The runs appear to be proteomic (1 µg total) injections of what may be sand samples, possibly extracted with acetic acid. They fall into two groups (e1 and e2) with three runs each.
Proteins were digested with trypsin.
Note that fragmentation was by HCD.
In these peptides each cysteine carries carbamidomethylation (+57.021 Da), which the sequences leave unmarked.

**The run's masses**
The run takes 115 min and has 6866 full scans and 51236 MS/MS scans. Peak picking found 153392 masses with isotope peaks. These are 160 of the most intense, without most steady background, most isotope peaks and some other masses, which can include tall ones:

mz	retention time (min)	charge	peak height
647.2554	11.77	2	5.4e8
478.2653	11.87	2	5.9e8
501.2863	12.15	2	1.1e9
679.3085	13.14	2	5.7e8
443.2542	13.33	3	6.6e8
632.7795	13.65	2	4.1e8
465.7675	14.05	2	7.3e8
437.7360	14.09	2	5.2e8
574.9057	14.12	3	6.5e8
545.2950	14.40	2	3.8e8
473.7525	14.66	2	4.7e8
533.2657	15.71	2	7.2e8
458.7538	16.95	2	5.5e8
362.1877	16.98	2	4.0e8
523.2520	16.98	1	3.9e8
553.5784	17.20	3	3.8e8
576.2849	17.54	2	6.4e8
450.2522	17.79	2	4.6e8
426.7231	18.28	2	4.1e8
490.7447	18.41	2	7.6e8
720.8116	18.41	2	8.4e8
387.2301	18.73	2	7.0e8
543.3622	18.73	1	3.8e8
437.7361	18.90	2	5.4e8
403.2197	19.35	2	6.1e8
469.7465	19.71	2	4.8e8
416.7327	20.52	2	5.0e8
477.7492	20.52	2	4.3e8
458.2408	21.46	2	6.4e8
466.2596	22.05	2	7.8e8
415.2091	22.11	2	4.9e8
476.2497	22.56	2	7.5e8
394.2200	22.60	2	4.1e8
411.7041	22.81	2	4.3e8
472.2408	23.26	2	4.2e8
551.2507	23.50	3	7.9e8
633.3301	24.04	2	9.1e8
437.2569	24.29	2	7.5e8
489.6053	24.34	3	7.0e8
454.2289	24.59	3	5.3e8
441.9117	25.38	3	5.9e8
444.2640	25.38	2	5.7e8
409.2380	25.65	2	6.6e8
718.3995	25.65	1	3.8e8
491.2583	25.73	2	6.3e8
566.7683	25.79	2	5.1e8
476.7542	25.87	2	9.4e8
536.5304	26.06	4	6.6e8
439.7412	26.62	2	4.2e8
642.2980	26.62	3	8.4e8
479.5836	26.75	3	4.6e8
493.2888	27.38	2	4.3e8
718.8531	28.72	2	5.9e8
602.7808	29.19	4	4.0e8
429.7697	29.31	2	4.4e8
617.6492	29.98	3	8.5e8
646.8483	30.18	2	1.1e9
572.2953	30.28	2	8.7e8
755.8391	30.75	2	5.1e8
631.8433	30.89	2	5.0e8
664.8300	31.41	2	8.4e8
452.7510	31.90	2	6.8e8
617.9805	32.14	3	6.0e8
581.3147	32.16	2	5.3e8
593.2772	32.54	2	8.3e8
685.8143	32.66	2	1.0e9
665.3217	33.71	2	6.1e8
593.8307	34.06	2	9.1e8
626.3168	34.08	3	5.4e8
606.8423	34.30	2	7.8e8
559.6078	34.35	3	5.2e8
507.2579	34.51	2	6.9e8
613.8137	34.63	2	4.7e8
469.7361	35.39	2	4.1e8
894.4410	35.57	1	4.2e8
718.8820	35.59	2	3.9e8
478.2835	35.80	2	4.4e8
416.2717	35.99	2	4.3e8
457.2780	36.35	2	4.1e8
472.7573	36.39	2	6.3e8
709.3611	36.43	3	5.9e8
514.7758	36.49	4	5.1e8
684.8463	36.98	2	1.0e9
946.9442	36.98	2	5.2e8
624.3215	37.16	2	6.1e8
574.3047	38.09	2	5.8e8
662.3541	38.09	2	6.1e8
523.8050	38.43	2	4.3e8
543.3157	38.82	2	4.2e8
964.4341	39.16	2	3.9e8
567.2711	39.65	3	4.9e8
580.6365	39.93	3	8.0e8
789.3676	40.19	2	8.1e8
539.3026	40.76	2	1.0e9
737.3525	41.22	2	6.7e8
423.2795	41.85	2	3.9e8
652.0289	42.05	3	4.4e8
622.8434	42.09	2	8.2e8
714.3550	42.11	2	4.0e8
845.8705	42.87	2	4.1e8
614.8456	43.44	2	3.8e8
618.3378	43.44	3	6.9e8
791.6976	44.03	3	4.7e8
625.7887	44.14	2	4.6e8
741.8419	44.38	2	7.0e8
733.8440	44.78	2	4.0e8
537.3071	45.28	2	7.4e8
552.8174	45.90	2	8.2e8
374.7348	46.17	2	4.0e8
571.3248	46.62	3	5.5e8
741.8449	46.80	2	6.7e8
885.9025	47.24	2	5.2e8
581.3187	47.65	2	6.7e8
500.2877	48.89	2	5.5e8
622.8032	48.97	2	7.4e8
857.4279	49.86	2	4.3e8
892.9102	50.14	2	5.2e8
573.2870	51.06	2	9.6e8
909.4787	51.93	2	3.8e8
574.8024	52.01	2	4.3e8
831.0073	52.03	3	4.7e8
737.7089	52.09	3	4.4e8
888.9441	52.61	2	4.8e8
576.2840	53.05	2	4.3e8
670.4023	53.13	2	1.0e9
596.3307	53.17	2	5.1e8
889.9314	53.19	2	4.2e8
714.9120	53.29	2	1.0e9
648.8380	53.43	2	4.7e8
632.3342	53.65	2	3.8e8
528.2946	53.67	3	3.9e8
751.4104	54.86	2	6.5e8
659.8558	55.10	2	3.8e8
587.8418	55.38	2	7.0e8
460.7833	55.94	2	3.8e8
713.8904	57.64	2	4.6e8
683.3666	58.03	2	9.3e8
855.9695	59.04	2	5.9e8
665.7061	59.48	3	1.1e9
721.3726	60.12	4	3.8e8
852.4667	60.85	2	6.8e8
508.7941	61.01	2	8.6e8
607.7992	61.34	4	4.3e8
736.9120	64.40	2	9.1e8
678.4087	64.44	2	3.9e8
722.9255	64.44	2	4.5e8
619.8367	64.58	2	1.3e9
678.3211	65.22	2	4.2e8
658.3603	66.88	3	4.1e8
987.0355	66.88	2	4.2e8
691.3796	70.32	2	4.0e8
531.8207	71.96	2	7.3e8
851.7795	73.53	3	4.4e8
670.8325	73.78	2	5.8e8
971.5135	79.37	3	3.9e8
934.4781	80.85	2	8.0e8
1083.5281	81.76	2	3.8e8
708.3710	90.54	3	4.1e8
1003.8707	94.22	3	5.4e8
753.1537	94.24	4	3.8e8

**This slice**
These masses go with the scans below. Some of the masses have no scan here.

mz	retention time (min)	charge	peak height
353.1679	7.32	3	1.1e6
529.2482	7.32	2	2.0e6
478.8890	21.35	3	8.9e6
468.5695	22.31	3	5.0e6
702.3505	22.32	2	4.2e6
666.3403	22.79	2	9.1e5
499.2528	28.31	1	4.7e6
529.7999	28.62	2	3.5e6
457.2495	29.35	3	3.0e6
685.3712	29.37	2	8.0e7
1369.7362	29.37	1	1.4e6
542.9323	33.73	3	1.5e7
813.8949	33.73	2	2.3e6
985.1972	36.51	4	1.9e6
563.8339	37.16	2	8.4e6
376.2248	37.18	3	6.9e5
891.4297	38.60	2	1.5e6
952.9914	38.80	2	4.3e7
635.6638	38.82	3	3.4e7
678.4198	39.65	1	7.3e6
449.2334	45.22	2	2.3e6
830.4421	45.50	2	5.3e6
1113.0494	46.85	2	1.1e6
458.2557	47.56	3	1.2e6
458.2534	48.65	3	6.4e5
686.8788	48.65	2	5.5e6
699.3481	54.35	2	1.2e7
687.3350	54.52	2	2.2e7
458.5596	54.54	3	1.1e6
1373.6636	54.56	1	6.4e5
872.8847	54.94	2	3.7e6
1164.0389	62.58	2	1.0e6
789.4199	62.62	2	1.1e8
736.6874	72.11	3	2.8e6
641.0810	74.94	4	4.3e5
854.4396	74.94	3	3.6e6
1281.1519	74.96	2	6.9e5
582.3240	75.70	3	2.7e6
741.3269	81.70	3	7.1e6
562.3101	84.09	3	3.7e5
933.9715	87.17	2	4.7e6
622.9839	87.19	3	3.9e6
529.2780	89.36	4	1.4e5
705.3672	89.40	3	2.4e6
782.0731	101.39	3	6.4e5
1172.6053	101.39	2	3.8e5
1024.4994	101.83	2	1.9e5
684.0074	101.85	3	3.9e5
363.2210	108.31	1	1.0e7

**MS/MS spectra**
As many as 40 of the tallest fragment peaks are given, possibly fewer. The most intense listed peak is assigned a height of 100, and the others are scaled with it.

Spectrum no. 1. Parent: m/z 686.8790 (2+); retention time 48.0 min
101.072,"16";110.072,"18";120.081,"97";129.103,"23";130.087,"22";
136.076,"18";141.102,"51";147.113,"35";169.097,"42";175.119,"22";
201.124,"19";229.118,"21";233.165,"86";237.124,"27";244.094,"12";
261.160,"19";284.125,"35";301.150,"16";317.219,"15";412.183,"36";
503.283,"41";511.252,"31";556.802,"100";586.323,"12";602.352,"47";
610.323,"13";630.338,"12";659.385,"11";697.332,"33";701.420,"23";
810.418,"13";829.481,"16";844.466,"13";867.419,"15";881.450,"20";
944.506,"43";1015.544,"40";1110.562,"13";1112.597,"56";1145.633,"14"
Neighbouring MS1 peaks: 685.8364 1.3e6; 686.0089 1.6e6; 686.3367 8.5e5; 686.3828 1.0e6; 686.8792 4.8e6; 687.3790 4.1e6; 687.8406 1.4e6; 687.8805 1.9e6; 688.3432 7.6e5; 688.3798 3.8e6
First choice: IFPADQVVGEAVK (99%)
Ion assignments:
147.113  y1
317.219  y3
503.283  y5
602.352  y6
701.420  y7
829.481  y8
944.506  y9
1015.544  y10
1112.597  y11
556.802  y11++
630.338  y12++
261.160  b2
129.103  y1-H2O
130.087  y1-NH3
233.165  a2
141.102  int PA-CO
169.097  int PA
244.094  int DQ
284.125  int PAD
412.183  int PADQ
511.252  int PADQV
610.323  int PADQVV
101.072  Q immonium
120.081  F immonium
Probably mixed in: TYTQALPYFDR, 2+, precursor 687.84. Ions: y1 175.119, y5 697.332, y6 810.418, y7 881.450, y9 1110.562

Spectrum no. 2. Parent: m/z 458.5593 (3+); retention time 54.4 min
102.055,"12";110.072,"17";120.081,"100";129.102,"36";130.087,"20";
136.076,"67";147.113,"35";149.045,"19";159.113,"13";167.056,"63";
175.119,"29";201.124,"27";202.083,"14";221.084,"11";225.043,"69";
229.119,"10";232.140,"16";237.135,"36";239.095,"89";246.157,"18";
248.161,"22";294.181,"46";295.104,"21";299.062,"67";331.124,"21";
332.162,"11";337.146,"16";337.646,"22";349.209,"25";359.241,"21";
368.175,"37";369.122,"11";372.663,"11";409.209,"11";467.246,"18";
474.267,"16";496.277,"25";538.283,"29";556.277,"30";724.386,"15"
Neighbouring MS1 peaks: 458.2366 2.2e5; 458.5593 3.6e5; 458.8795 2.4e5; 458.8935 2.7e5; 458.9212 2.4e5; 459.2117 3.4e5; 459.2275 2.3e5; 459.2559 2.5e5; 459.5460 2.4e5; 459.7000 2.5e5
First choice: SNELSTSVFDFK (99%)
Ion assignments:
147.113  y1
294.181  y2
409.209  y3
556.277  y4
202.083  b2
331.124  b3
129.102  y1-H2O
130.087  y1-NH3
102.055  E immonium
120.081  F immonium
Probably mixed in: VHMVAIDIFTTK, 3+, precursor 458.92. Ions: b2 237.135, y2 248.161, y3 349.209, b3 368.175, b4 467.246, y4 496.277, b5 538.283, y6 724.386

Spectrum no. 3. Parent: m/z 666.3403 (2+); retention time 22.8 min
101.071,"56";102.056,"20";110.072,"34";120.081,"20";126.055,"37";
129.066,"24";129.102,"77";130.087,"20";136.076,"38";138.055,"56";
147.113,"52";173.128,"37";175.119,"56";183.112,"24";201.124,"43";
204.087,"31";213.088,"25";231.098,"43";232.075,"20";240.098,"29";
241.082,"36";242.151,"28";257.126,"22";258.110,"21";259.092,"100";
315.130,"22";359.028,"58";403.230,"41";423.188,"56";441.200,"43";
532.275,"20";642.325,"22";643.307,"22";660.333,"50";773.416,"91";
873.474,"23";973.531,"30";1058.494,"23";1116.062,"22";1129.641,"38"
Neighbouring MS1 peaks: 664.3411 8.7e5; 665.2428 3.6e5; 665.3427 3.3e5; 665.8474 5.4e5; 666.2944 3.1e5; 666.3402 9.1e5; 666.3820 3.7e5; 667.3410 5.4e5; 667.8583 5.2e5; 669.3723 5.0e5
First choice: unassigned

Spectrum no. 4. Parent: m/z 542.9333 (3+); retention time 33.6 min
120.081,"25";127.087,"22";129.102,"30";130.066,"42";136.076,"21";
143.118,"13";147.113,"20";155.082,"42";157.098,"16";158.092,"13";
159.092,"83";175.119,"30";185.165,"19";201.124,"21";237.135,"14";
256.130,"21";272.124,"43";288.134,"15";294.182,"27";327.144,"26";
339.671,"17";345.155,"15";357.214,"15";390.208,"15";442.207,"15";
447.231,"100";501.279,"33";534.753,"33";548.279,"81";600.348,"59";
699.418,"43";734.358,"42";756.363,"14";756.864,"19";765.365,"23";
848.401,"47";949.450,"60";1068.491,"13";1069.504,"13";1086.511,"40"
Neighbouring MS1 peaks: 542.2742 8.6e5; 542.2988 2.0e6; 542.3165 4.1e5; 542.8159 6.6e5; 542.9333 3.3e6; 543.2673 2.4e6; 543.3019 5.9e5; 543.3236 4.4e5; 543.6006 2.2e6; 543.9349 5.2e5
First choice: PGTWVHTNWTGTGGR (99%)
Ion assignments:
175.119  y1
390.208  y4
447.231  y5
548.279  y6
734.358  y7
848.401  y8
949.450  y9
1086.511  y10
765.365  y14++
155.082  b2
256.130  b3
442.207  b4
339.671  b6++
158.092  y1-NH3
1068.491  y10-H2O
534.753  y10-H2O++
756.363  y14-H2O++
127.087  a2
237.135  int VH
288.134  int TW
327.144  int GTW-H2O
345.155  int GTW
159.092  W immonium
756.864  y14-H2O++ isotope
1069.504  y10-H2O isotope

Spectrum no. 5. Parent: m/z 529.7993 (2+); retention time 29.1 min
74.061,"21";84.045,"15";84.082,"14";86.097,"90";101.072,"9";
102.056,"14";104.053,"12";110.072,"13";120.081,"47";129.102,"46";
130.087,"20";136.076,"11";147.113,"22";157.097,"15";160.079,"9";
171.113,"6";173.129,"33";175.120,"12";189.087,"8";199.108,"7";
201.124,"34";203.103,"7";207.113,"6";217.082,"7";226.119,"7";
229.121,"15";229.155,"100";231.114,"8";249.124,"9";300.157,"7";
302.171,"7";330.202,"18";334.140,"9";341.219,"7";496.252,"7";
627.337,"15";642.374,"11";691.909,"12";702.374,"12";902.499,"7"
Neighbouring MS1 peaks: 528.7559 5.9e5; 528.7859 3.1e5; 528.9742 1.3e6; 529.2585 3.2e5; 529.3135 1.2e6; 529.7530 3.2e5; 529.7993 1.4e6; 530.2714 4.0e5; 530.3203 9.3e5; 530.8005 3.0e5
First choice: GVSIGNGVIDK (90%)
Ion assignments:
147.113  y1
702.374  y7
902.499  y9
157.097  b2
130.087  y1-NH3
627.337  y6-H2O
226.119  b3-H2O
129.102  a2
84.082  K-NH3 immonium
86.097  L/I immonium

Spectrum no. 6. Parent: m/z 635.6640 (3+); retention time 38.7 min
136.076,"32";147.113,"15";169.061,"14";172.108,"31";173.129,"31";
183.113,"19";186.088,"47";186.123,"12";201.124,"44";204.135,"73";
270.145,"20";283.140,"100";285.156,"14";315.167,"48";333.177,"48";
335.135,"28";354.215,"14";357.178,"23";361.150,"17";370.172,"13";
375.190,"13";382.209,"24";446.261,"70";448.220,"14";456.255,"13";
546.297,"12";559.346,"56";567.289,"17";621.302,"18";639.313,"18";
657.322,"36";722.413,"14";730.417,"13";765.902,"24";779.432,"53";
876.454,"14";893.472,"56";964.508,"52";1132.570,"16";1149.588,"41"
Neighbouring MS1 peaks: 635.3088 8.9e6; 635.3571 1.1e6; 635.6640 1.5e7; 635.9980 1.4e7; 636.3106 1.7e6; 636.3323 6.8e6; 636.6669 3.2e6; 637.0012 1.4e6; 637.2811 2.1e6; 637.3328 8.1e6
First choice: ISSSPGQVGQANGYILEGK (99%)
Ion assignments:
147.113  y1
204.135  y2
333.177  y3
446.261  y4
559.346  y5
722.413  y6
779.432  y7
893.472  y8
964.508  y9
1149.588  y11
765.902  y15++
201.124  b2
375.190  b4
657.322  b7
186.123  y2-H2O
315.167  y3-H2O
876.454  y8-NH3
1132.570  y11-NH3
183.113  b2-H2O
270.145  b3-H2O
357.178  b4-H2O
639.313  b7-H2O
173.129  a2
186.088  int GQ
283.140  int PGQ
285.156  int GQV
335.135  int NGY
370.172  int SPGQ
382.209  int PGQV
448.220  int NGYI
567.289  int PGQVGQ
136.076  Y immonium

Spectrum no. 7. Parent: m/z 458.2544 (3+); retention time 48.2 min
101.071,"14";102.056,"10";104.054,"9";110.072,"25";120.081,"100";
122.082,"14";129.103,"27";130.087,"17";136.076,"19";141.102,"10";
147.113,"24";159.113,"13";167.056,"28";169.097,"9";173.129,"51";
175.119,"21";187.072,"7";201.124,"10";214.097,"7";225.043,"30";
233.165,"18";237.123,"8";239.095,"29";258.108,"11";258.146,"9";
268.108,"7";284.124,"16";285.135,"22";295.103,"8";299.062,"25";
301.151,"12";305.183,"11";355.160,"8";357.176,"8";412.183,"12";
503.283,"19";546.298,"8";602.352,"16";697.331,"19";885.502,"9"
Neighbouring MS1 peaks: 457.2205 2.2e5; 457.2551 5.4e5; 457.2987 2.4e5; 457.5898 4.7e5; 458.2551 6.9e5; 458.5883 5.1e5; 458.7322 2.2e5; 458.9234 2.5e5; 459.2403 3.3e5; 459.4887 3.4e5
The same neutral mass as scan 1, in a different charge state and at about the same time. Shared peaks include scan 1's y1, y5 and y6.
First choice: IFPADQVVGEAVK (90%)
Ion assignments:
147.113  y1
159.113  y3++
503.283  y5
602.352  y6
129.103  y1-H2O
130.087  y1-NH3
233.165  a2
258.108  int GEA
284.124  int PAD
357.176  int VGEA
412.183  int PADQ
101.071  Q immonium
102.056  E immonium
120.081  F immonium

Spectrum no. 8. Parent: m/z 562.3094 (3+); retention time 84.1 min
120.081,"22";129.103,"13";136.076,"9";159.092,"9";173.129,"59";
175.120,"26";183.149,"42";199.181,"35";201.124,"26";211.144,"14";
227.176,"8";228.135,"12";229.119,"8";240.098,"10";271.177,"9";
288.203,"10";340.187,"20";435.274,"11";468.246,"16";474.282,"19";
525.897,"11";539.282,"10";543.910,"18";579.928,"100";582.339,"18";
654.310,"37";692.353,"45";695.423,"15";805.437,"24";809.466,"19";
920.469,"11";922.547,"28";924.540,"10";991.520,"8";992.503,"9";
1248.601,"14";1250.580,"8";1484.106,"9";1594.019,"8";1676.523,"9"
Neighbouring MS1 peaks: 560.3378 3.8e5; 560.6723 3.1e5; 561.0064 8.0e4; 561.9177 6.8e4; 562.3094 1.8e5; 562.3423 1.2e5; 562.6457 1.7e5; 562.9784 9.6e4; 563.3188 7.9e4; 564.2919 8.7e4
First choice: LLPIEQADLMSWLR (99%)
Ion assignments:
175.120  y1
288.203  y2
474.282  y3
692.353  y5
805.437  y6
920.469  y7
991.520  y8
1248.601  y10
227.176  b2
271.177  y2-NH3
199.181  a2
340.187  int PIE
468.246  int PIEQ
539.282  int PIEQA
654.310  int PIEQAD
159.092  W immonium

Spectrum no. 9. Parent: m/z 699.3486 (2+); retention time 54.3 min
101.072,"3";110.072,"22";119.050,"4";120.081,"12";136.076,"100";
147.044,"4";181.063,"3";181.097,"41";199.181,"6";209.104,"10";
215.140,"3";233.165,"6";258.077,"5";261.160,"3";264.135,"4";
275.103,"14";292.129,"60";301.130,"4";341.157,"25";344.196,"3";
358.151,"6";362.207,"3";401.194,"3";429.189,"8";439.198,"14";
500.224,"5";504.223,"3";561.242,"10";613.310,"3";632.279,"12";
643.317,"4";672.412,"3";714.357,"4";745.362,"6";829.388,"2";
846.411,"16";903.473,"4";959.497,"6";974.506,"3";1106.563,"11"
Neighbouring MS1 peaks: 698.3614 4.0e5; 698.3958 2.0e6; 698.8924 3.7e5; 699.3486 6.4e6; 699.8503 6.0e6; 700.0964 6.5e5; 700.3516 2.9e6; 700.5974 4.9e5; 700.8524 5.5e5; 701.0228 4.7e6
First choice: unknown

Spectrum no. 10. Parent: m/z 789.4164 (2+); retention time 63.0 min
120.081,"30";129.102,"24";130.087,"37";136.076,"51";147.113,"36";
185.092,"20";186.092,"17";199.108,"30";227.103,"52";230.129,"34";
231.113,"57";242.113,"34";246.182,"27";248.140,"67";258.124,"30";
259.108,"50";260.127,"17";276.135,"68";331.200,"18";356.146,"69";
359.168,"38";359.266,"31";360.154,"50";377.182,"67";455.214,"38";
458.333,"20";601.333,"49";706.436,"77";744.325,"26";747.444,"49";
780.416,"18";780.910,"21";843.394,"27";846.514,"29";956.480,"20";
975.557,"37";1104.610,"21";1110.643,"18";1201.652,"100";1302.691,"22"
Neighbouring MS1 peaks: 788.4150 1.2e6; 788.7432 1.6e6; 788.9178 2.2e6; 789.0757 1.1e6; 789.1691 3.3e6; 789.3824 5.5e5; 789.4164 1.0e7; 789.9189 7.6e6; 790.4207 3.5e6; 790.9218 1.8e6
First choice: QFTPEEVSAMVLVK (99%)
Ion assignments:
147.113  y1
246.182  y2
359.266  y3
458.333  y4
747.444  y7
846.514  y8
975.557  y9
1201.652  y11
601.333  y11++
1302.691  y12
276.135  b2
377.182  b3
129.102  y1-H2O
130.087  y1-NH3
258.124  b2-H2O
259.108  b2-NH3
359.168  b3-H2O
360.154  b3-NH3
248.140  a2
780.416  prec-H2O++
780.910  prec-NH3++
199.108  int TP
227.103  int PE
356.146  int PEE
455.214  int PEEV
120.081  F immonium

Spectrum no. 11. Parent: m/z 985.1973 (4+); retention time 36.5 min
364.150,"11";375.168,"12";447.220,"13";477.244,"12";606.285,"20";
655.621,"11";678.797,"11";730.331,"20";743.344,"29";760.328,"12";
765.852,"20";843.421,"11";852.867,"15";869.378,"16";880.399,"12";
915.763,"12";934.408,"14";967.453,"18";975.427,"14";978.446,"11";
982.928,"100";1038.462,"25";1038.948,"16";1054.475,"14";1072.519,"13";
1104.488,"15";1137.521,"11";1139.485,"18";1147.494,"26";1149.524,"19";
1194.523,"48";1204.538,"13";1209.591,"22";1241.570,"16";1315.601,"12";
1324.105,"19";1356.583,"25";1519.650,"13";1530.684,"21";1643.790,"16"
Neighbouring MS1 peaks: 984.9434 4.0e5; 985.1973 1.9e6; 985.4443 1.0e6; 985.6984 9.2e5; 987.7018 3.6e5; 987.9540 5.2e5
First choice: SEFEGYRPNGGPPAAISNQPYNAYSNTSSHHETSNR via the M+1 peak (85%)
Ion assignments:
477.244  y4
606.285  y5
743.344  y6
880.399  y7
1054.475  y9
1356.583  y12
678.797  y12++
1519.650  y13
760.328  y13++
852.867  y15++
934.408  y16++
982.928  y17++
655.621  y17+++
1147.494  y20++
364.150  b3
869.378  b7
1194.523  b11
730.331  b14++
1530.684  b15
765.852  b15++
1643.790  b16
978.446  b19-NH3++
375.168  int PYN

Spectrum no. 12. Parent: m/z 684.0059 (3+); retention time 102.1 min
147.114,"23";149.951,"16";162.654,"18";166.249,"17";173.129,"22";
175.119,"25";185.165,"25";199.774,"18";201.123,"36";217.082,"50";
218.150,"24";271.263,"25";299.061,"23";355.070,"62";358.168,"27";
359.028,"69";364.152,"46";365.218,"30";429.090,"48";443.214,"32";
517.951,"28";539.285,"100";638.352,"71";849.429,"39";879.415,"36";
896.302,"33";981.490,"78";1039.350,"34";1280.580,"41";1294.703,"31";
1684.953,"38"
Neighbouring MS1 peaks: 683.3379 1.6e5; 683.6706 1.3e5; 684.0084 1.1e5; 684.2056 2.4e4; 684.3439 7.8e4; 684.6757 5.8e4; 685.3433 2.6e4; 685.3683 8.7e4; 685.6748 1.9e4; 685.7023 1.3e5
First choice: TDFLSEQFVDDIVSSFAK via the M+2 peak (90%)
Ion assignments:
147.114  y1
218.150  y2
365.218  y3
539.285  y5
638.352  y6
981.490  y9
217.082  b2
364.152  b3
201.123  y2-NH3
849.429  y8-NH3
443.214  int VDDI

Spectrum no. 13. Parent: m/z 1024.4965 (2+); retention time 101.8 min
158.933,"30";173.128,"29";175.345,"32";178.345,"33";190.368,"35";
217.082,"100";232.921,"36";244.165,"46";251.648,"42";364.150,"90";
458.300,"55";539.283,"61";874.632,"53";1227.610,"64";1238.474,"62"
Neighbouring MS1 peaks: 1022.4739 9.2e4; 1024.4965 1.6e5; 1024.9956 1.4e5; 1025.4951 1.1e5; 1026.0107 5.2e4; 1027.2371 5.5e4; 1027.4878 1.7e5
First choice: TDFLSEQFVDDIVSSFAK (60%)
Ion assignments:
539.283  y5
1227.610  y11
217.082  b2
364.150  b3

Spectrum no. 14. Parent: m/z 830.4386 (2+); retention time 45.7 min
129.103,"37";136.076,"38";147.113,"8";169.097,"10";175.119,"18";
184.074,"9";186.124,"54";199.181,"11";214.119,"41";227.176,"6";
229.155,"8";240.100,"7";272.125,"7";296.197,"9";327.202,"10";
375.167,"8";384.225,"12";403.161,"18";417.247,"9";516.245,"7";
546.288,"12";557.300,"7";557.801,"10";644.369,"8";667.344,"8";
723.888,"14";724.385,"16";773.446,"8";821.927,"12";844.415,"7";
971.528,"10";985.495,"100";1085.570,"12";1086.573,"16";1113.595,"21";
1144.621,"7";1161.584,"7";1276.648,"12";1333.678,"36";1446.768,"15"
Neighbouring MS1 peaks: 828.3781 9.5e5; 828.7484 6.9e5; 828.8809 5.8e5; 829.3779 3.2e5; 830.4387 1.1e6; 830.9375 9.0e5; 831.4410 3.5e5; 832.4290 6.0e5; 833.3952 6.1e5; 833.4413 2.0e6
First choice: NVLGYKPNLDELER (99%)
Ion assignments:
175.119  y1
417.247  y3
546.288  y4
985.495  y8
1113.595  y9
557.300  y9++
1276.648  y10
1333.678  y11
667.344  y11++
1446.768  y12
723.888  y12++
214.119  b2
327.202  b3
384.225  b4
557.801  b10++
186.124  a2
821.927  prec-NH3++
136.076  Y immonium
724.385  y12++ isotope

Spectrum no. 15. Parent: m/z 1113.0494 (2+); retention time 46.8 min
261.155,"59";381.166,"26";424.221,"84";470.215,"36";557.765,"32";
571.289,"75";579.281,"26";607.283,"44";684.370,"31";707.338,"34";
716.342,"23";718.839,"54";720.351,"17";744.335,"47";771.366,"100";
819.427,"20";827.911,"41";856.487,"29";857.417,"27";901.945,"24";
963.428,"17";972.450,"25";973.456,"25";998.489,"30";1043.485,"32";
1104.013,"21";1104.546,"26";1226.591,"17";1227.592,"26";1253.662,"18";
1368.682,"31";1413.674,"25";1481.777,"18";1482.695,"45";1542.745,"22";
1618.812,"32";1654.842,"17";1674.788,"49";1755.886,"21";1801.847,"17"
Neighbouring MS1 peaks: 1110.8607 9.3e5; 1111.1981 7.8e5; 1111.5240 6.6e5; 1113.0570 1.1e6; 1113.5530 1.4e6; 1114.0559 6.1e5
First choice: HFNAHHLDAALGEQLFYGGK (99%)
Ion assignments:
261.155  y3
424.221  y4
571.289  y5
684.370  y6
998.489  y9
1253.662  y12
1368.682  y13
1481.777  y14
1618.812  y15
1755.886  y16
470.215  b4
607.283  b5
744.335  b6
857.417  b7
972.450  b8
1043.485  b9
557.765  b10++
1227.592  b11
1413.674  b13
707.338  b13++
771.366  b14++
827.911  b15++
381.166  b3-H2O
579.281  a5
716.342  a6
1104.546  prec-NH3++
973.456  b8 isotope

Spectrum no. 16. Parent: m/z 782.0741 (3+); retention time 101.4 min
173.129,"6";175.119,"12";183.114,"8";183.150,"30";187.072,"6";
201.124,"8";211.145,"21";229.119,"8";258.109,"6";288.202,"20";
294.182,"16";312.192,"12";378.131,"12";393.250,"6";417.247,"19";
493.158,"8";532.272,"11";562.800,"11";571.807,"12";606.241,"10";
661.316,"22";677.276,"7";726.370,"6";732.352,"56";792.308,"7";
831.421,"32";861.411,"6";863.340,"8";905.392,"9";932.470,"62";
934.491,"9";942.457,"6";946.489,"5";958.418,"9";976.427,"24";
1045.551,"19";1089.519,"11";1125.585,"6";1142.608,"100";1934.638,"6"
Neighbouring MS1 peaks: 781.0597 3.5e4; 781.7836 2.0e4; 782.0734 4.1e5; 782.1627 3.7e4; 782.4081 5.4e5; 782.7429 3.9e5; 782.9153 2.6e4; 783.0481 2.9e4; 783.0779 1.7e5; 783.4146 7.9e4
First choice: IDFDDLGEALLPLTVAEDELR (99%)
Ion assignments:
175.119  y1
288.202  y2
417.247  y3
532.272  y4
661.316  y5
732.352  y6
831.421  y7
932.470  y8
1045.551  y9
1142.608  y10
571.807  y10++
229.119  b2
606.241  b5
905.392  b8
976.427  b9
1089.519  b10
1125.585  y10-NH3
562.800  y10-H2O++
958.418  b9-H2O
201.124  a2
183.150  int LP-CO
187.072  int GE
211.145  int LP
258.109  int GEA
294.182  int PLT-H2O
312.192  int PLT
378.131  int DFD
493.158  int DFDD

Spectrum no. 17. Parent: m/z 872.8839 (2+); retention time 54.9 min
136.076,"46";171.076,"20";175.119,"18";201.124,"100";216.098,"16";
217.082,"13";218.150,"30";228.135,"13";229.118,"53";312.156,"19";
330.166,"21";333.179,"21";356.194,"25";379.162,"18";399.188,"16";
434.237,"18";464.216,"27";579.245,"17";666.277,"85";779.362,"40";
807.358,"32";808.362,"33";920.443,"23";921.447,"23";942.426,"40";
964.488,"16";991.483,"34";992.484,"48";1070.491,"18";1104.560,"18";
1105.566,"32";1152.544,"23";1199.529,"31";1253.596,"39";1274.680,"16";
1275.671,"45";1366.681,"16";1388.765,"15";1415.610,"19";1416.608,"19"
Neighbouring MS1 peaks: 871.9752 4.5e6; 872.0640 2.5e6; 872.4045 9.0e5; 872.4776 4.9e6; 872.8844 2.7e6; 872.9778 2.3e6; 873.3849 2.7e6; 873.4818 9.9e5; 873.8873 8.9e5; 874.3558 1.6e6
First choice: DLTSEEQYISDMDAK (99%)
Ion assignments:
218.150  y2
333.179  y3
464.216  y4
579.245  y5
666.277  y6
779.362  y7
942.426  y8
1070.491  y9
1199.529  y10
1415.610  y12
229.118  b2
330.166  b3
312.156  b3-H2O
399.188  b4-H2O
201.124  a2
217.082  int SE
136.076  Y immonium
1416.608  y12 isotope
Probably mixed in: LNQLGLLAIGNSDTSAR, 2+, precursor 871.98. Ions: y1 175.119, b2 228.135, b3 356.194, y4 434.237, y8 807.358, y9 920.443, y10 991.483, y11 1104.560, y13 1274.680

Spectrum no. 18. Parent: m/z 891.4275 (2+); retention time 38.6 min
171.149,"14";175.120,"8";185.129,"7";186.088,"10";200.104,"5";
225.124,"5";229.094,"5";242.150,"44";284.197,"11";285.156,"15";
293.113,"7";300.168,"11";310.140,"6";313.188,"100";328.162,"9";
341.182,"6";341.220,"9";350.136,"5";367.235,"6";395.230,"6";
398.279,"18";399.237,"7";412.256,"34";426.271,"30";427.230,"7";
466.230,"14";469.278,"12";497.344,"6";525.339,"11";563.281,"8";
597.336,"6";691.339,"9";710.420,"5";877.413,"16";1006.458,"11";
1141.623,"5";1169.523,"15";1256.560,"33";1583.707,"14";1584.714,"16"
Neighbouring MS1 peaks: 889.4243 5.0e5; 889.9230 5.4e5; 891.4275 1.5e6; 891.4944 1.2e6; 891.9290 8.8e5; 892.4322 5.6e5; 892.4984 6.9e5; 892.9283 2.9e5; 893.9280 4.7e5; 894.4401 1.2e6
First choice: VVGGGGVSYEWQSTAER (99%)
Ion assignments:
175.120  y1
563.281  y5
691.339  y6
877.413  y7
1006.458  y8
1169.523  y9
1256.560  y10
1583.707  y15
313.188  b4
427.230  b6
171.149  a2
399.237  a6
229.094  int GGGG
293.113  int YE
1584.714  y15 isotope

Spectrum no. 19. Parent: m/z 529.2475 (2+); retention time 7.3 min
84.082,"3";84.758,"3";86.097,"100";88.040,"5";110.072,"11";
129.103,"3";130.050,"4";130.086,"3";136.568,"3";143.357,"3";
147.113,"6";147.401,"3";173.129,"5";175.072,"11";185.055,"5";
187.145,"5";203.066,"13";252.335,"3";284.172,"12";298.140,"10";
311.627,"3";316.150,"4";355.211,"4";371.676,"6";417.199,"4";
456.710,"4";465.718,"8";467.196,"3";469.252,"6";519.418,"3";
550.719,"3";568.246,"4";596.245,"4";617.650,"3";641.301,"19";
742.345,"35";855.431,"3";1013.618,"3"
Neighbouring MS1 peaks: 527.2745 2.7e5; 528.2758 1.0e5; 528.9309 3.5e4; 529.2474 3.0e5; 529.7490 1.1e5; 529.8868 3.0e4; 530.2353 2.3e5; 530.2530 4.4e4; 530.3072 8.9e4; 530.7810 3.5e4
First choice: DSITGDNAHK (90%)
Ion assignments:
147.113  y1
284.172  y2
355.211  y3
469.252  y4
641.301  y6
742.345  y7
371.676  y7++
855.431  y8
203.066  b2
316.150  b3
417.199  b4
129.103  y1-H2O
130.086  y1-NH3
185.055  b2-H2O
298.140  b3-H2O
88.040  a1
175.072  a2
84.082  K-NH3 immonium
86.097  L/I immonium
110.072  H immonium

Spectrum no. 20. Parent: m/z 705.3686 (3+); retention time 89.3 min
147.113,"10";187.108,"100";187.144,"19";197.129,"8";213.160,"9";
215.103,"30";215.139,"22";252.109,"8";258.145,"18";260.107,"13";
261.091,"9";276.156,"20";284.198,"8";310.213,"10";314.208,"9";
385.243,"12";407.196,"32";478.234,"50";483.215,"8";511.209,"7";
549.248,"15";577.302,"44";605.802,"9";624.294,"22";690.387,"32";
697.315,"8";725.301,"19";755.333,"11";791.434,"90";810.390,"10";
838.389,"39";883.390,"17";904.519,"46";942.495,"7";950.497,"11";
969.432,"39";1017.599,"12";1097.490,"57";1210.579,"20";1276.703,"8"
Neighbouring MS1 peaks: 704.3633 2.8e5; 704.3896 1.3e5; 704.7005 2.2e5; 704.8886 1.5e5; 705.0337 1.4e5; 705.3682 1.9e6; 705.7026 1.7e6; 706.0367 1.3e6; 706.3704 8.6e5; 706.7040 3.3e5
First choice: DVMQNHLMQILTLVAMEK (99%)
Ion assignments:
147.113  y1
276.156  y2
407.196  y3
478.234  y4
577.302  y5
690.387  y6
791.434  y7
904.519  y8
1017.599  y9
1276.703  y11
950.497  y16++
215.103  b2
725.301  b6
838.389  b7
969.432  b8
1097.490  b9
549.248  b9++
1210.579  b10
258.145  y2-H2O
187.108  a2
697.315  a6
810.390  a7
187.144  int LT-CO
197.129  int LT-H2O
213.160  int LV
215.139  int LT
252.109  int NH
260.107  int MQ
261.091  int ME
284.198  int LVA
314.208  int TLV
385.243  int TLVA
511.209  int MQNH

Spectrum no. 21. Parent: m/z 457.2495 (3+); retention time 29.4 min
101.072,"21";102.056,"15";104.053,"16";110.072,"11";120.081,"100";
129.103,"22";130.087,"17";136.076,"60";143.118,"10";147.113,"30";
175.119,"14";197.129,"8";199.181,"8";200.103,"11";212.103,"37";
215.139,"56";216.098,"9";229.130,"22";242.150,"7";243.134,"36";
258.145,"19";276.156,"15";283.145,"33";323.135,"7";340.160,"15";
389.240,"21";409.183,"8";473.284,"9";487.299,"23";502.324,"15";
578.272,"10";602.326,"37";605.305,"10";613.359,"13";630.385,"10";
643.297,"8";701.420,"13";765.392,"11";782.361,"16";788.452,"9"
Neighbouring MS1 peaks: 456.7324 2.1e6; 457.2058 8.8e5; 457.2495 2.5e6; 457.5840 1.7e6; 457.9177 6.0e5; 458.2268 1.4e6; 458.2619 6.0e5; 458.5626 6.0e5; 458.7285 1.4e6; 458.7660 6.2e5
First choice: LEPNQSAQILEK (99%)
Ion assignments:
147.113  y1
276.156  y2
389.240  y3
502.324  y4
630.385  y5
701.420  y6
788.452  y7
243.134  b2
129.103  y1-H2O
130.087  y1-NH3
258.145  y2-H2O
613.359  y5-NH3
215.139  a2
340.160  int PNQ
101.072  Q immonium
102.056  E immonium

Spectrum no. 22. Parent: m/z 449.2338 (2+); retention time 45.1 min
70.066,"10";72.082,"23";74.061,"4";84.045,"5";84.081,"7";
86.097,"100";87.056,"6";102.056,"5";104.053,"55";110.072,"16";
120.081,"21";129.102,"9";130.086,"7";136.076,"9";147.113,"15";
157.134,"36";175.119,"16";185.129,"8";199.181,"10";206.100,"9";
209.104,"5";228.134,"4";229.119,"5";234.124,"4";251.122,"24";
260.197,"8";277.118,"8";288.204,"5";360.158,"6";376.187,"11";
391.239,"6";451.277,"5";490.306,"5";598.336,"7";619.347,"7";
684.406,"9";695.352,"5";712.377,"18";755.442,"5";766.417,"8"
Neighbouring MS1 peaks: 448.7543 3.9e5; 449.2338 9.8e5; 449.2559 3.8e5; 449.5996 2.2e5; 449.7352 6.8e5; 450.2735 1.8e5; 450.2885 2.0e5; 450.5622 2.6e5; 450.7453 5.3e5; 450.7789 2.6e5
First choice: MFEVMIK (99%)
Ion assignments:
147.113  y1
260.197  y2
391.239  y3
490.306  y4
619.347  y5
766.417  y6
129.102  y1-H2O
130.086  y1-NH3
251.122  a2
229.119  int EV
277.118  int FE
360.158  int EVM
376.187  int FEV
72.082  V immonium
84.045  E-H2O immonium
84.081  K-NH3 immonium
86.097  L/I immonium
102.056  E immonium
104.053  M immonium
120.081  F immonium

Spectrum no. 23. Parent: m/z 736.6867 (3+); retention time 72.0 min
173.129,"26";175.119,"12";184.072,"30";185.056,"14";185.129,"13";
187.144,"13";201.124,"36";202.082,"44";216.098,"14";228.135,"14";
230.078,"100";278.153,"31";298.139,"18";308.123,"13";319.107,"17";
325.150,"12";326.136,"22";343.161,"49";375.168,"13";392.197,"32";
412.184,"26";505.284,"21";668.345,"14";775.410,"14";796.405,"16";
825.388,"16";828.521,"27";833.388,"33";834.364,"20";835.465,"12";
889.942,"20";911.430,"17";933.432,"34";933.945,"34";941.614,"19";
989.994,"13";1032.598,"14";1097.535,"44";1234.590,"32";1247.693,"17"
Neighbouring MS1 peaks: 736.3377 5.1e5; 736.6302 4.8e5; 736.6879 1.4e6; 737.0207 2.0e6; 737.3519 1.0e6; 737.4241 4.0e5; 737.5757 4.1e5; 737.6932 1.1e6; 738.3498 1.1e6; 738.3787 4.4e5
First choice: NDLSICGTLHSVDQYLNMK (99%)
Ion assignments:
278.153  y2
392.197  y3
505.284  y4
668.345  y5
796.405  y6
911.430  y7
1097.535  y9
1234.590  y10
833.388  y14++
889.942  y15++
989.994  y17++
230.078  b2
343.161  b3
375.168  y3-NH3
325.150  b3-H2O
326.136  b3-NH3
412.184  b4-H2O
202.082  a2
173.129  int LS-CO
201.124  int LS
228.135  int LN
319.107  int CGT

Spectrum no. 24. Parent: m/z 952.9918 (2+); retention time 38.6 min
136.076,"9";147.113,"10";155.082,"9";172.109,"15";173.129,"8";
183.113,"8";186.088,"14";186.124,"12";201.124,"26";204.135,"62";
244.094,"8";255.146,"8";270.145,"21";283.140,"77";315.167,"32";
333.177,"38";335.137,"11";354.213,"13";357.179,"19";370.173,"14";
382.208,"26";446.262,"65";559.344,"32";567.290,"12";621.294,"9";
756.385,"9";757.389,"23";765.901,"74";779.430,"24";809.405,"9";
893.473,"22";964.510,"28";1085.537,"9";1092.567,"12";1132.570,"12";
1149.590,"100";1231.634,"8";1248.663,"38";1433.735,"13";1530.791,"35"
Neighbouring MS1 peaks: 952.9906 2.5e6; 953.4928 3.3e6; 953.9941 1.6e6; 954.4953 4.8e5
The same neutral mass as scan 6, in a different charge state and at about the same time. The peaks in common include that scan's y3, y4, y5, y7, y8, y9, y11 and y15++.
First choice: ISSSPGQVGQANGYILEGK (99%)
Ion assignments:
147.113  y1
204.135  y2
333.177  y3
446.262  y4
559.344  y5
779.430  y7
893.473  y8
964.510  y9
1092.567  y10
1149.590  y11
1248.663  y12
1433.735  y14
1530.791  y15
765.901  y15++
201.124  b2
756.385  b8
186.124  y2-H2O
315.167  y3-H2O
1132.570  y11-NH3
1231.634  y12-NH3
757.389  y15-NH3++
183.113  b2-H2O
270.145  b3-H2O
357.179  b4-H2O
173.129  a2
155.082  int PG
186.088  int GQ
283.140  int PGQ
335.137  int NGY
370.173  int SPGQ
382.208  int PGQV
567.290  int PGQVGQ
136.076  Y immonium

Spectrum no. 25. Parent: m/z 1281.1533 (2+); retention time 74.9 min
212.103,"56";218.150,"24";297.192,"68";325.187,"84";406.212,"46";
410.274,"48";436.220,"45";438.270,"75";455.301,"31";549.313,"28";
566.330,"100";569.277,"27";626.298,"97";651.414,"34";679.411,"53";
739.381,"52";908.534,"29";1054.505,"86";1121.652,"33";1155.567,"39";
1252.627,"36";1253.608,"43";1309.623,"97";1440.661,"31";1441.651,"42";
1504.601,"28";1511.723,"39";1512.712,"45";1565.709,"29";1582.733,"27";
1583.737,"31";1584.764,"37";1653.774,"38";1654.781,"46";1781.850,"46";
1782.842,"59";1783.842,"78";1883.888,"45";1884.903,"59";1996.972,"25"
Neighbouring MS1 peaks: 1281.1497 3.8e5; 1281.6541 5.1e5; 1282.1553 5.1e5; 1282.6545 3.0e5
First choice: PGGLLQLTGAAAAMGPTPSMIGYGMAK (98%)
Ion assignments:
218.150  y2
406.212  y4
569.277  y5
626.298  y6
739.381  y7
1054.505  y10
1155.567  y11
1252.627  y12
1309.623  y13
1440.661  y14
1511.723  y15
1582.733  y16
1653.774  y17
1781.850  y19
212.103  b3
325.187  b4
438.270  b5
566.330  b6
679.411  b7
908.534  b10
1121.652  b13
1565.709  y16-NH3
549.313  b6-NH3
297.192  a4
410.274  a5
1583.737  y16 isotope
1654.781  y17 isotope
1782.842  y19 isotope
1783.842  y19 2nd isotope

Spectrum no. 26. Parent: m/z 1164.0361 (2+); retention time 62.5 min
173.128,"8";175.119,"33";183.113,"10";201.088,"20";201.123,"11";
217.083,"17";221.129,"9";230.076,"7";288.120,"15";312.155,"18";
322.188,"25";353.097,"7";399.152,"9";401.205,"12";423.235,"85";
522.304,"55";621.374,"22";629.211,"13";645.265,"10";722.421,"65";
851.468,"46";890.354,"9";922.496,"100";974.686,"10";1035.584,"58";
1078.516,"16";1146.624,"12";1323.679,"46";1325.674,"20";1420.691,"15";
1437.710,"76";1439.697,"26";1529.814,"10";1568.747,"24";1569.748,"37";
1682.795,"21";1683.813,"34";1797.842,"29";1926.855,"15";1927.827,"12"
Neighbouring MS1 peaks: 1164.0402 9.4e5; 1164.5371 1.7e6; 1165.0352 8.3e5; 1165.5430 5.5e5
First choice: LSEAEDNMNCQLAETVVTFR (99%)
Ion assignments:
175.119  y1
322.188  y2
423.235  y3
522.304  y4
621.374  y5
722.421  y6
851.468  y7
922.496  y8
1035.584  y9
1323.679  y11
1437.710  y12
1568.747  y13
1682.795  y14
1797.842  y15
1926.855  y16
201.123  b2
401.205  b4
645.265  b6
890.354  b8
1146.624  y10-NH3
1420.691  y12-NH3
183.113  b2-H2O
312.155  b3-H2O
173.128  a2
201.088  int EA
217.083  int SE
230.076  int DN
288.120  int SEA
1569.748  y13 isotope

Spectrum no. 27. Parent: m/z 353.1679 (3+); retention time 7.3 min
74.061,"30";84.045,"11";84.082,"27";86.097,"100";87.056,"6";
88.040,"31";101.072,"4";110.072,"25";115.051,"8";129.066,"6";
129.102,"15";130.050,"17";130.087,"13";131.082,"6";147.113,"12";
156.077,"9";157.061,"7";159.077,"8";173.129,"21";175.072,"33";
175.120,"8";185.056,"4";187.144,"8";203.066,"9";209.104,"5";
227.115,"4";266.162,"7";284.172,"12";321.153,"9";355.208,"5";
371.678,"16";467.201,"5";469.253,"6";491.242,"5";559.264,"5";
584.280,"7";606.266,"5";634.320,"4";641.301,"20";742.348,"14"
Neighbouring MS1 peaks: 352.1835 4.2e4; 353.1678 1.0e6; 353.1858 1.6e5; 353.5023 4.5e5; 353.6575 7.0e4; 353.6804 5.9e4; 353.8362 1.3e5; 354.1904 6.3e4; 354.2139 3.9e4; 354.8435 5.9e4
Same neutral mass as scan 19, at another charge and at about the same time. Shared peaks include that scan's b2, y1, y2, y3, y4, y6, y7 and y7++.
First choice: DSITGDNAHK (99%)
Ion assignments:
147.113  y1
74.061  y1++
284.172  y2
355.208  y3
469.253  y4
584.280  y5
641.301  y6
321.153  y6++
742.348  y7
371.678  y7++
203.066  b2
129.102  y1-H2O
130.087  y1-NH3
266.162  y2-H2O
185.056  b2-H2O
88.040  a1
175.072  a2
131.082  int TG-CO
159.077  int TG
209.104  int AH
84.082  K-NH3 immonium
86.097  L/I immonium
87.056  N immonium
110.072  H immonium

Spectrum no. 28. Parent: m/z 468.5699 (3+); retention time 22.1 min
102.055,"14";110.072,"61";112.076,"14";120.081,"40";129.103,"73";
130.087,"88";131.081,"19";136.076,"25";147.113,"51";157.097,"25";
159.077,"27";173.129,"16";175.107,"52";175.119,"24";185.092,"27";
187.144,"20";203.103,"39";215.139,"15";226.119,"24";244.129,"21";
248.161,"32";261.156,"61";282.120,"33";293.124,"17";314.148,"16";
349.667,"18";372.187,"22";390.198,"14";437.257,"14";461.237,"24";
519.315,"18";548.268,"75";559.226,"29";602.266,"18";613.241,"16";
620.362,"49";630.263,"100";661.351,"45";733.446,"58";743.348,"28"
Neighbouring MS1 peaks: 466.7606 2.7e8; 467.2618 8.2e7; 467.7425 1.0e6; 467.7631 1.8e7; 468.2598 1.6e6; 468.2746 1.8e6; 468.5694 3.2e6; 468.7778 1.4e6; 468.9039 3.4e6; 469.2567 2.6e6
First choice: SGHYNALLSAENK (99%)
Ion assignments:
147.113  y1
261.156  y2
131.081  y2++
390.198  y3
461.237  y4
548.268  y5
661.351  y6
282.120  b3
559.226  b5
630.263  b6
743.348  b7
129.103  y1-H2O
130.087  y1-NH3
244.129  y2-NH3
372.187  y3-H2O
613.241  b6-NH3
602.266  a6
159.077  int SA
102.055  E immonium
110.072  H immonium
136.076  Y immonium

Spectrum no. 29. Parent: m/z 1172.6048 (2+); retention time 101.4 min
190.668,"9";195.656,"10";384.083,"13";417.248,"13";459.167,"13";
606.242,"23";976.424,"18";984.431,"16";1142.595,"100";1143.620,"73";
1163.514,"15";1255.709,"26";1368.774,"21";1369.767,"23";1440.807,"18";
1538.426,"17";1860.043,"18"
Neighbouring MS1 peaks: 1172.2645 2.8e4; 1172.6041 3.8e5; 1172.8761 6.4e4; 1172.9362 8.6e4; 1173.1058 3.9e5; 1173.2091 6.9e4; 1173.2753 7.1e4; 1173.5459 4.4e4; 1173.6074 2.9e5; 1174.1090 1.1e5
Same neutral mass as scan 16, in a different charge state and at about the same time. The peaks in common include that scan's b5, b9, y3 and y10.
First choice: IDFDDLGEALLPLTVAEDELR (90%)
Ion assignments:
417.248  y3
1142.595  y10
1255.709  y11
1368.774  y12
606.242  b5
976.424  b9
1369.767  y12 isotope

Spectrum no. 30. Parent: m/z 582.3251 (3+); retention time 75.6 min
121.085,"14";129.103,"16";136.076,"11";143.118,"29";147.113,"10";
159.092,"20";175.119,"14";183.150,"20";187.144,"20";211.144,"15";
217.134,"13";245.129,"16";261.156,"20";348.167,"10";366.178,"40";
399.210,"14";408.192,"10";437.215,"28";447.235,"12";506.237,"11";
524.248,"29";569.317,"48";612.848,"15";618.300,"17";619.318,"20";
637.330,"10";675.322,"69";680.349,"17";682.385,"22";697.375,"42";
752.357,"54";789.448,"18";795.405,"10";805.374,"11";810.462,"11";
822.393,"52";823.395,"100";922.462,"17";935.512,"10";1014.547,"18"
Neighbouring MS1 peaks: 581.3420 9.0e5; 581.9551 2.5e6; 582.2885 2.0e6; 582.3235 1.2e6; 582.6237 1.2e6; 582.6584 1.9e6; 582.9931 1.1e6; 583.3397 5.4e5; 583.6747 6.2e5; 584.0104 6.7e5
First choice: LPFYPIGFIQGLSHR (99%)
Ion assignments:
175.119  y1
399.210  y3
569.317  y5
697.375  y6
810.462  y7
1014.547  y9
612.848  y11++
211.144  b2
935.512  b8
680.349  y6-NH3
183.150  a2
408.192  int PFY
136.076  Y immonium
Probably mixed in: DLHASLDAVFGGNWNK, 3+, precursor 581.95. Ions: y1 147.113, y2 261.156, b3 366.178, b4 437.215, y3 447.235, b5 524.248, y5 618.300, b6 637.330, y6 675.322, b7 752.357, y7 822.393, b8 823.395, b9 922.462

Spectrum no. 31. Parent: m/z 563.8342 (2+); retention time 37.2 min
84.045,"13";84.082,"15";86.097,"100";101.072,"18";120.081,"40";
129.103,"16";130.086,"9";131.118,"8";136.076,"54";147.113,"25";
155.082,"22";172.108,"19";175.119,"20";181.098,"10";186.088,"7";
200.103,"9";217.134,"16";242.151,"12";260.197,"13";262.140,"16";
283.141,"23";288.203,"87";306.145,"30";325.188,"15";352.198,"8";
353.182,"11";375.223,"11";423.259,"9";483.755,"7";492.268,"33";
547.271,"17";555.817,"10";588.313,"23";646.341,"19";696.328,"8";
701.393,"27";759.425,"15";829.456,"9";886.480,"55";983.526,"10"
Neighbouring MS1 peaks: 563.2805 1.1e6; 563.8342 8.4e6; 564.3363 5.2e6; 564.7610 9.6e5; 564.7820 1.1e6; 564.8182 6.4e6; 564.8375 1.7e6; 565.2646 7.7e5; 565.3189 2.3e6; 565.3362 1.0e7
First choice: QLLLANADLR (90%)
Ion assignments:
175.119  y1
288.203  y2
588.313  y5
242.151  b2
101.072  a1
84.045  Q-NH3 immonium
86.097  L/I immonium
Probably mixed in: QAGLIVGDIDK, 2+, precursor 564.82. Ions: y1 147.113, b2 200.103, y2 262.140, y3 375.223, y5 547.271, y6 646.341, y7 759.425

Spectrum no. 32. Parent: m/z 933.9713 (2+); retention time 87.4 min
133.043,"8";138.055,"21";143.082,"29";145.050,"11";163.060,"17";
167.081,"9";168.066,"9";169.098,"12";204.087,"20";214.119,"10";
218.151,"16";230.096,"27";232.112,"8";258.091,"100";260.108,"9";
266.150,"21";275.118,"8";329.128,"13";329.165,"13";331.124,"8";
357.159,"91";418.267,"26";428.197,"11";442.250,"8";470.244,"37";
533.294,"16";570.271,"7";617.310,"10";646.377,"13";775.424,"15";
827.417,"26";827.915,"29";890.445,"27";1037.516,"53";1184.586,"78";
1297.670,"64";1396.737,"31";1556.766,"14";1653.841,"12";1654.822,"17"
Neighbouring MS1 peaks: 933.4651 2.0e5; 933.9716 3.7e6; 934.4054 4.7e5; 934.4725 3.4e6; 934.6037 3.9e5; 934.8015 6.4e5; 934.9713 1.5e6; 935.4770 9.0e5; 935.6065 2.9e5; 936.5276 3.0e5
First choice: AAAPCVLFFDELDSIAK (99%)
Ion assignments:
218.151  y2
418.267  y4
533.294  y5
646.377  y6
775.424  y7
890.445  y8
1037.516  y9
1184.586  y10
1297.670  y11
1396.737  y12
1556.766  y13
827.417  y14++
143.082  b2
214.119  b3
570.271  b6
169.098  int AP
230.096  int PC-CO
232.112  int CV-CO
258.091  int PC
260.108  int CV
329.128  int APC
357.159  int PCV
428.197  int APCV
470.244  int PCVL
617.310  int PCVLF
133.043  C(cam) immonium
827.915  y14++ isotope

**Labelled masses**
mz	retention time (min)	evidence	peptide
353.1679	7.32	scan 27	DSITGDNAHK
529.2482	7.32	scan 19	DSITGDNAHK
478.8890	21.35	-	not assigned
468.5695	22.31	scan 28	SGHYNALLSAENK
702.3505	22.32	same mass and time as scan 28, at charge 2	SGHYNALLSAENK
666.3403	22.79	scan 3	not assigned
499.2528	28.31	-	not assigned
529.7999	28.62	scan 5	GVSIGNGVIDK
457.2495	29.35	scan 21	LEPNQSAQILEK
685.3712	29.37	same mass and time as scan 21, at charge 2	LEPNQSAQILEK
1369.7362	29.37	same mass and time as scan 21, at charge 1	LEPNQSAQILEK
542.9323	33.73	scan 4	PGTWVHTNWTGTGGR
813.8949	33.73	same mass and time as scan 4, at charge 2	PGTWVHTNWTGTGGR
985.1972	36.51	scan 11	SEFEGYRPNGGPPAAISNQPYNAYSNTSSHHETSNR via the M+1 peak
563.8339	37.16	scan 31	QLLLANADLR
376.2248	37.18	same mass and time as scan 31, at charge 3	QLLLANADLR
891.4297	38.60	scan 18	VVGGGGVSYEWQSTAER
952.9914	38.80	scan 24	ISSSPGQVGQANGYILEGK
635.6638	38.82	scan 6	ISSSPGQVGQANGYILEGK
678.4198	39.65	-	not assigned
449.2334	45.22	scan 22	MFEVMIK
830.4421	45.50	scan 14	NVLGYKPNLDELER
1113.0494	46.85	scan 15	HFNAHHLDAALGEQLFYGGK
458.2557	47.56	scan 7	IFPADQVVGEAVK
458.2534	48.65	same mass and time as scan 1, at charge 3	IFPADQVVGEAVK
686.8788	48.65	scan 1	IFPADQVVGEAVK
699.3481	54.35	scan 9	not assigned
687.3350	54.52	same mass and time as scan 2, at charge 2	SNELSTSVFDFK
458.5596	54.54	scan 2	SNELSTSVFDFK
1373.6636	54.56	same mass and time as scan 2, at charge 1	SNELSTSVFDFK
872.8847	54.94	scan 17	DLTSEEQYISDMDAK
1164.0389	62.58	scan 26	LSEAEDNMNCQLAETVVTFR
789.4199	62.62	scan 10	QFTPEEVSAMVLVK
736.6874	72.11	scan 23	NDLSICGTLHSVDQYLNMK
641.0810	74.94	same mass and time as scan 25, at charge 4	PGGLLQLTGAAAAMGPTPSMIGYGMAK
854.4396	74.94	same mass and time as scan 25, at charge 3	PGGLLQLTGAAAAMGPTPSMIGYGMAK
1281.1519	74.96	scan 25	PGGLLQLTGAAAAMGPTPSMIGYGMAK
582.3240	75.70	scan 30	LPFYPIGFIQGLSHR
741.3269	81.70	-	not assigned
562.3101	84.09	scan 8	LLPIEQADLMSWLR
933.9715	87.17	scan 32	AAAPCVLFFDELDSIAK
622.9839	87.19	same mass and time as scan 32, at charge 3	AAAPCVLFFDELDSIAK
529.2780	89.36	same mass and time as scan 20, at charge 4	DVMQNHLMQILTLVAMEK
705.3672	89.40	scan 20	DVMQNHLMQILTLVAMEK
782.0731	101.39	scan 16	IDFDDLGEALLPLTVAEDELR
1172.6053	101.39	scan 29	IDFDDLGEALLPLTVAEDELR
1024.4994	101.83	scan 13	TDFLSEQFVDDIVSSFAK (uncertain)
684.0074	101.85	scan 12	TDFLSEQFVDDIVSSFAK via the M+2 peak
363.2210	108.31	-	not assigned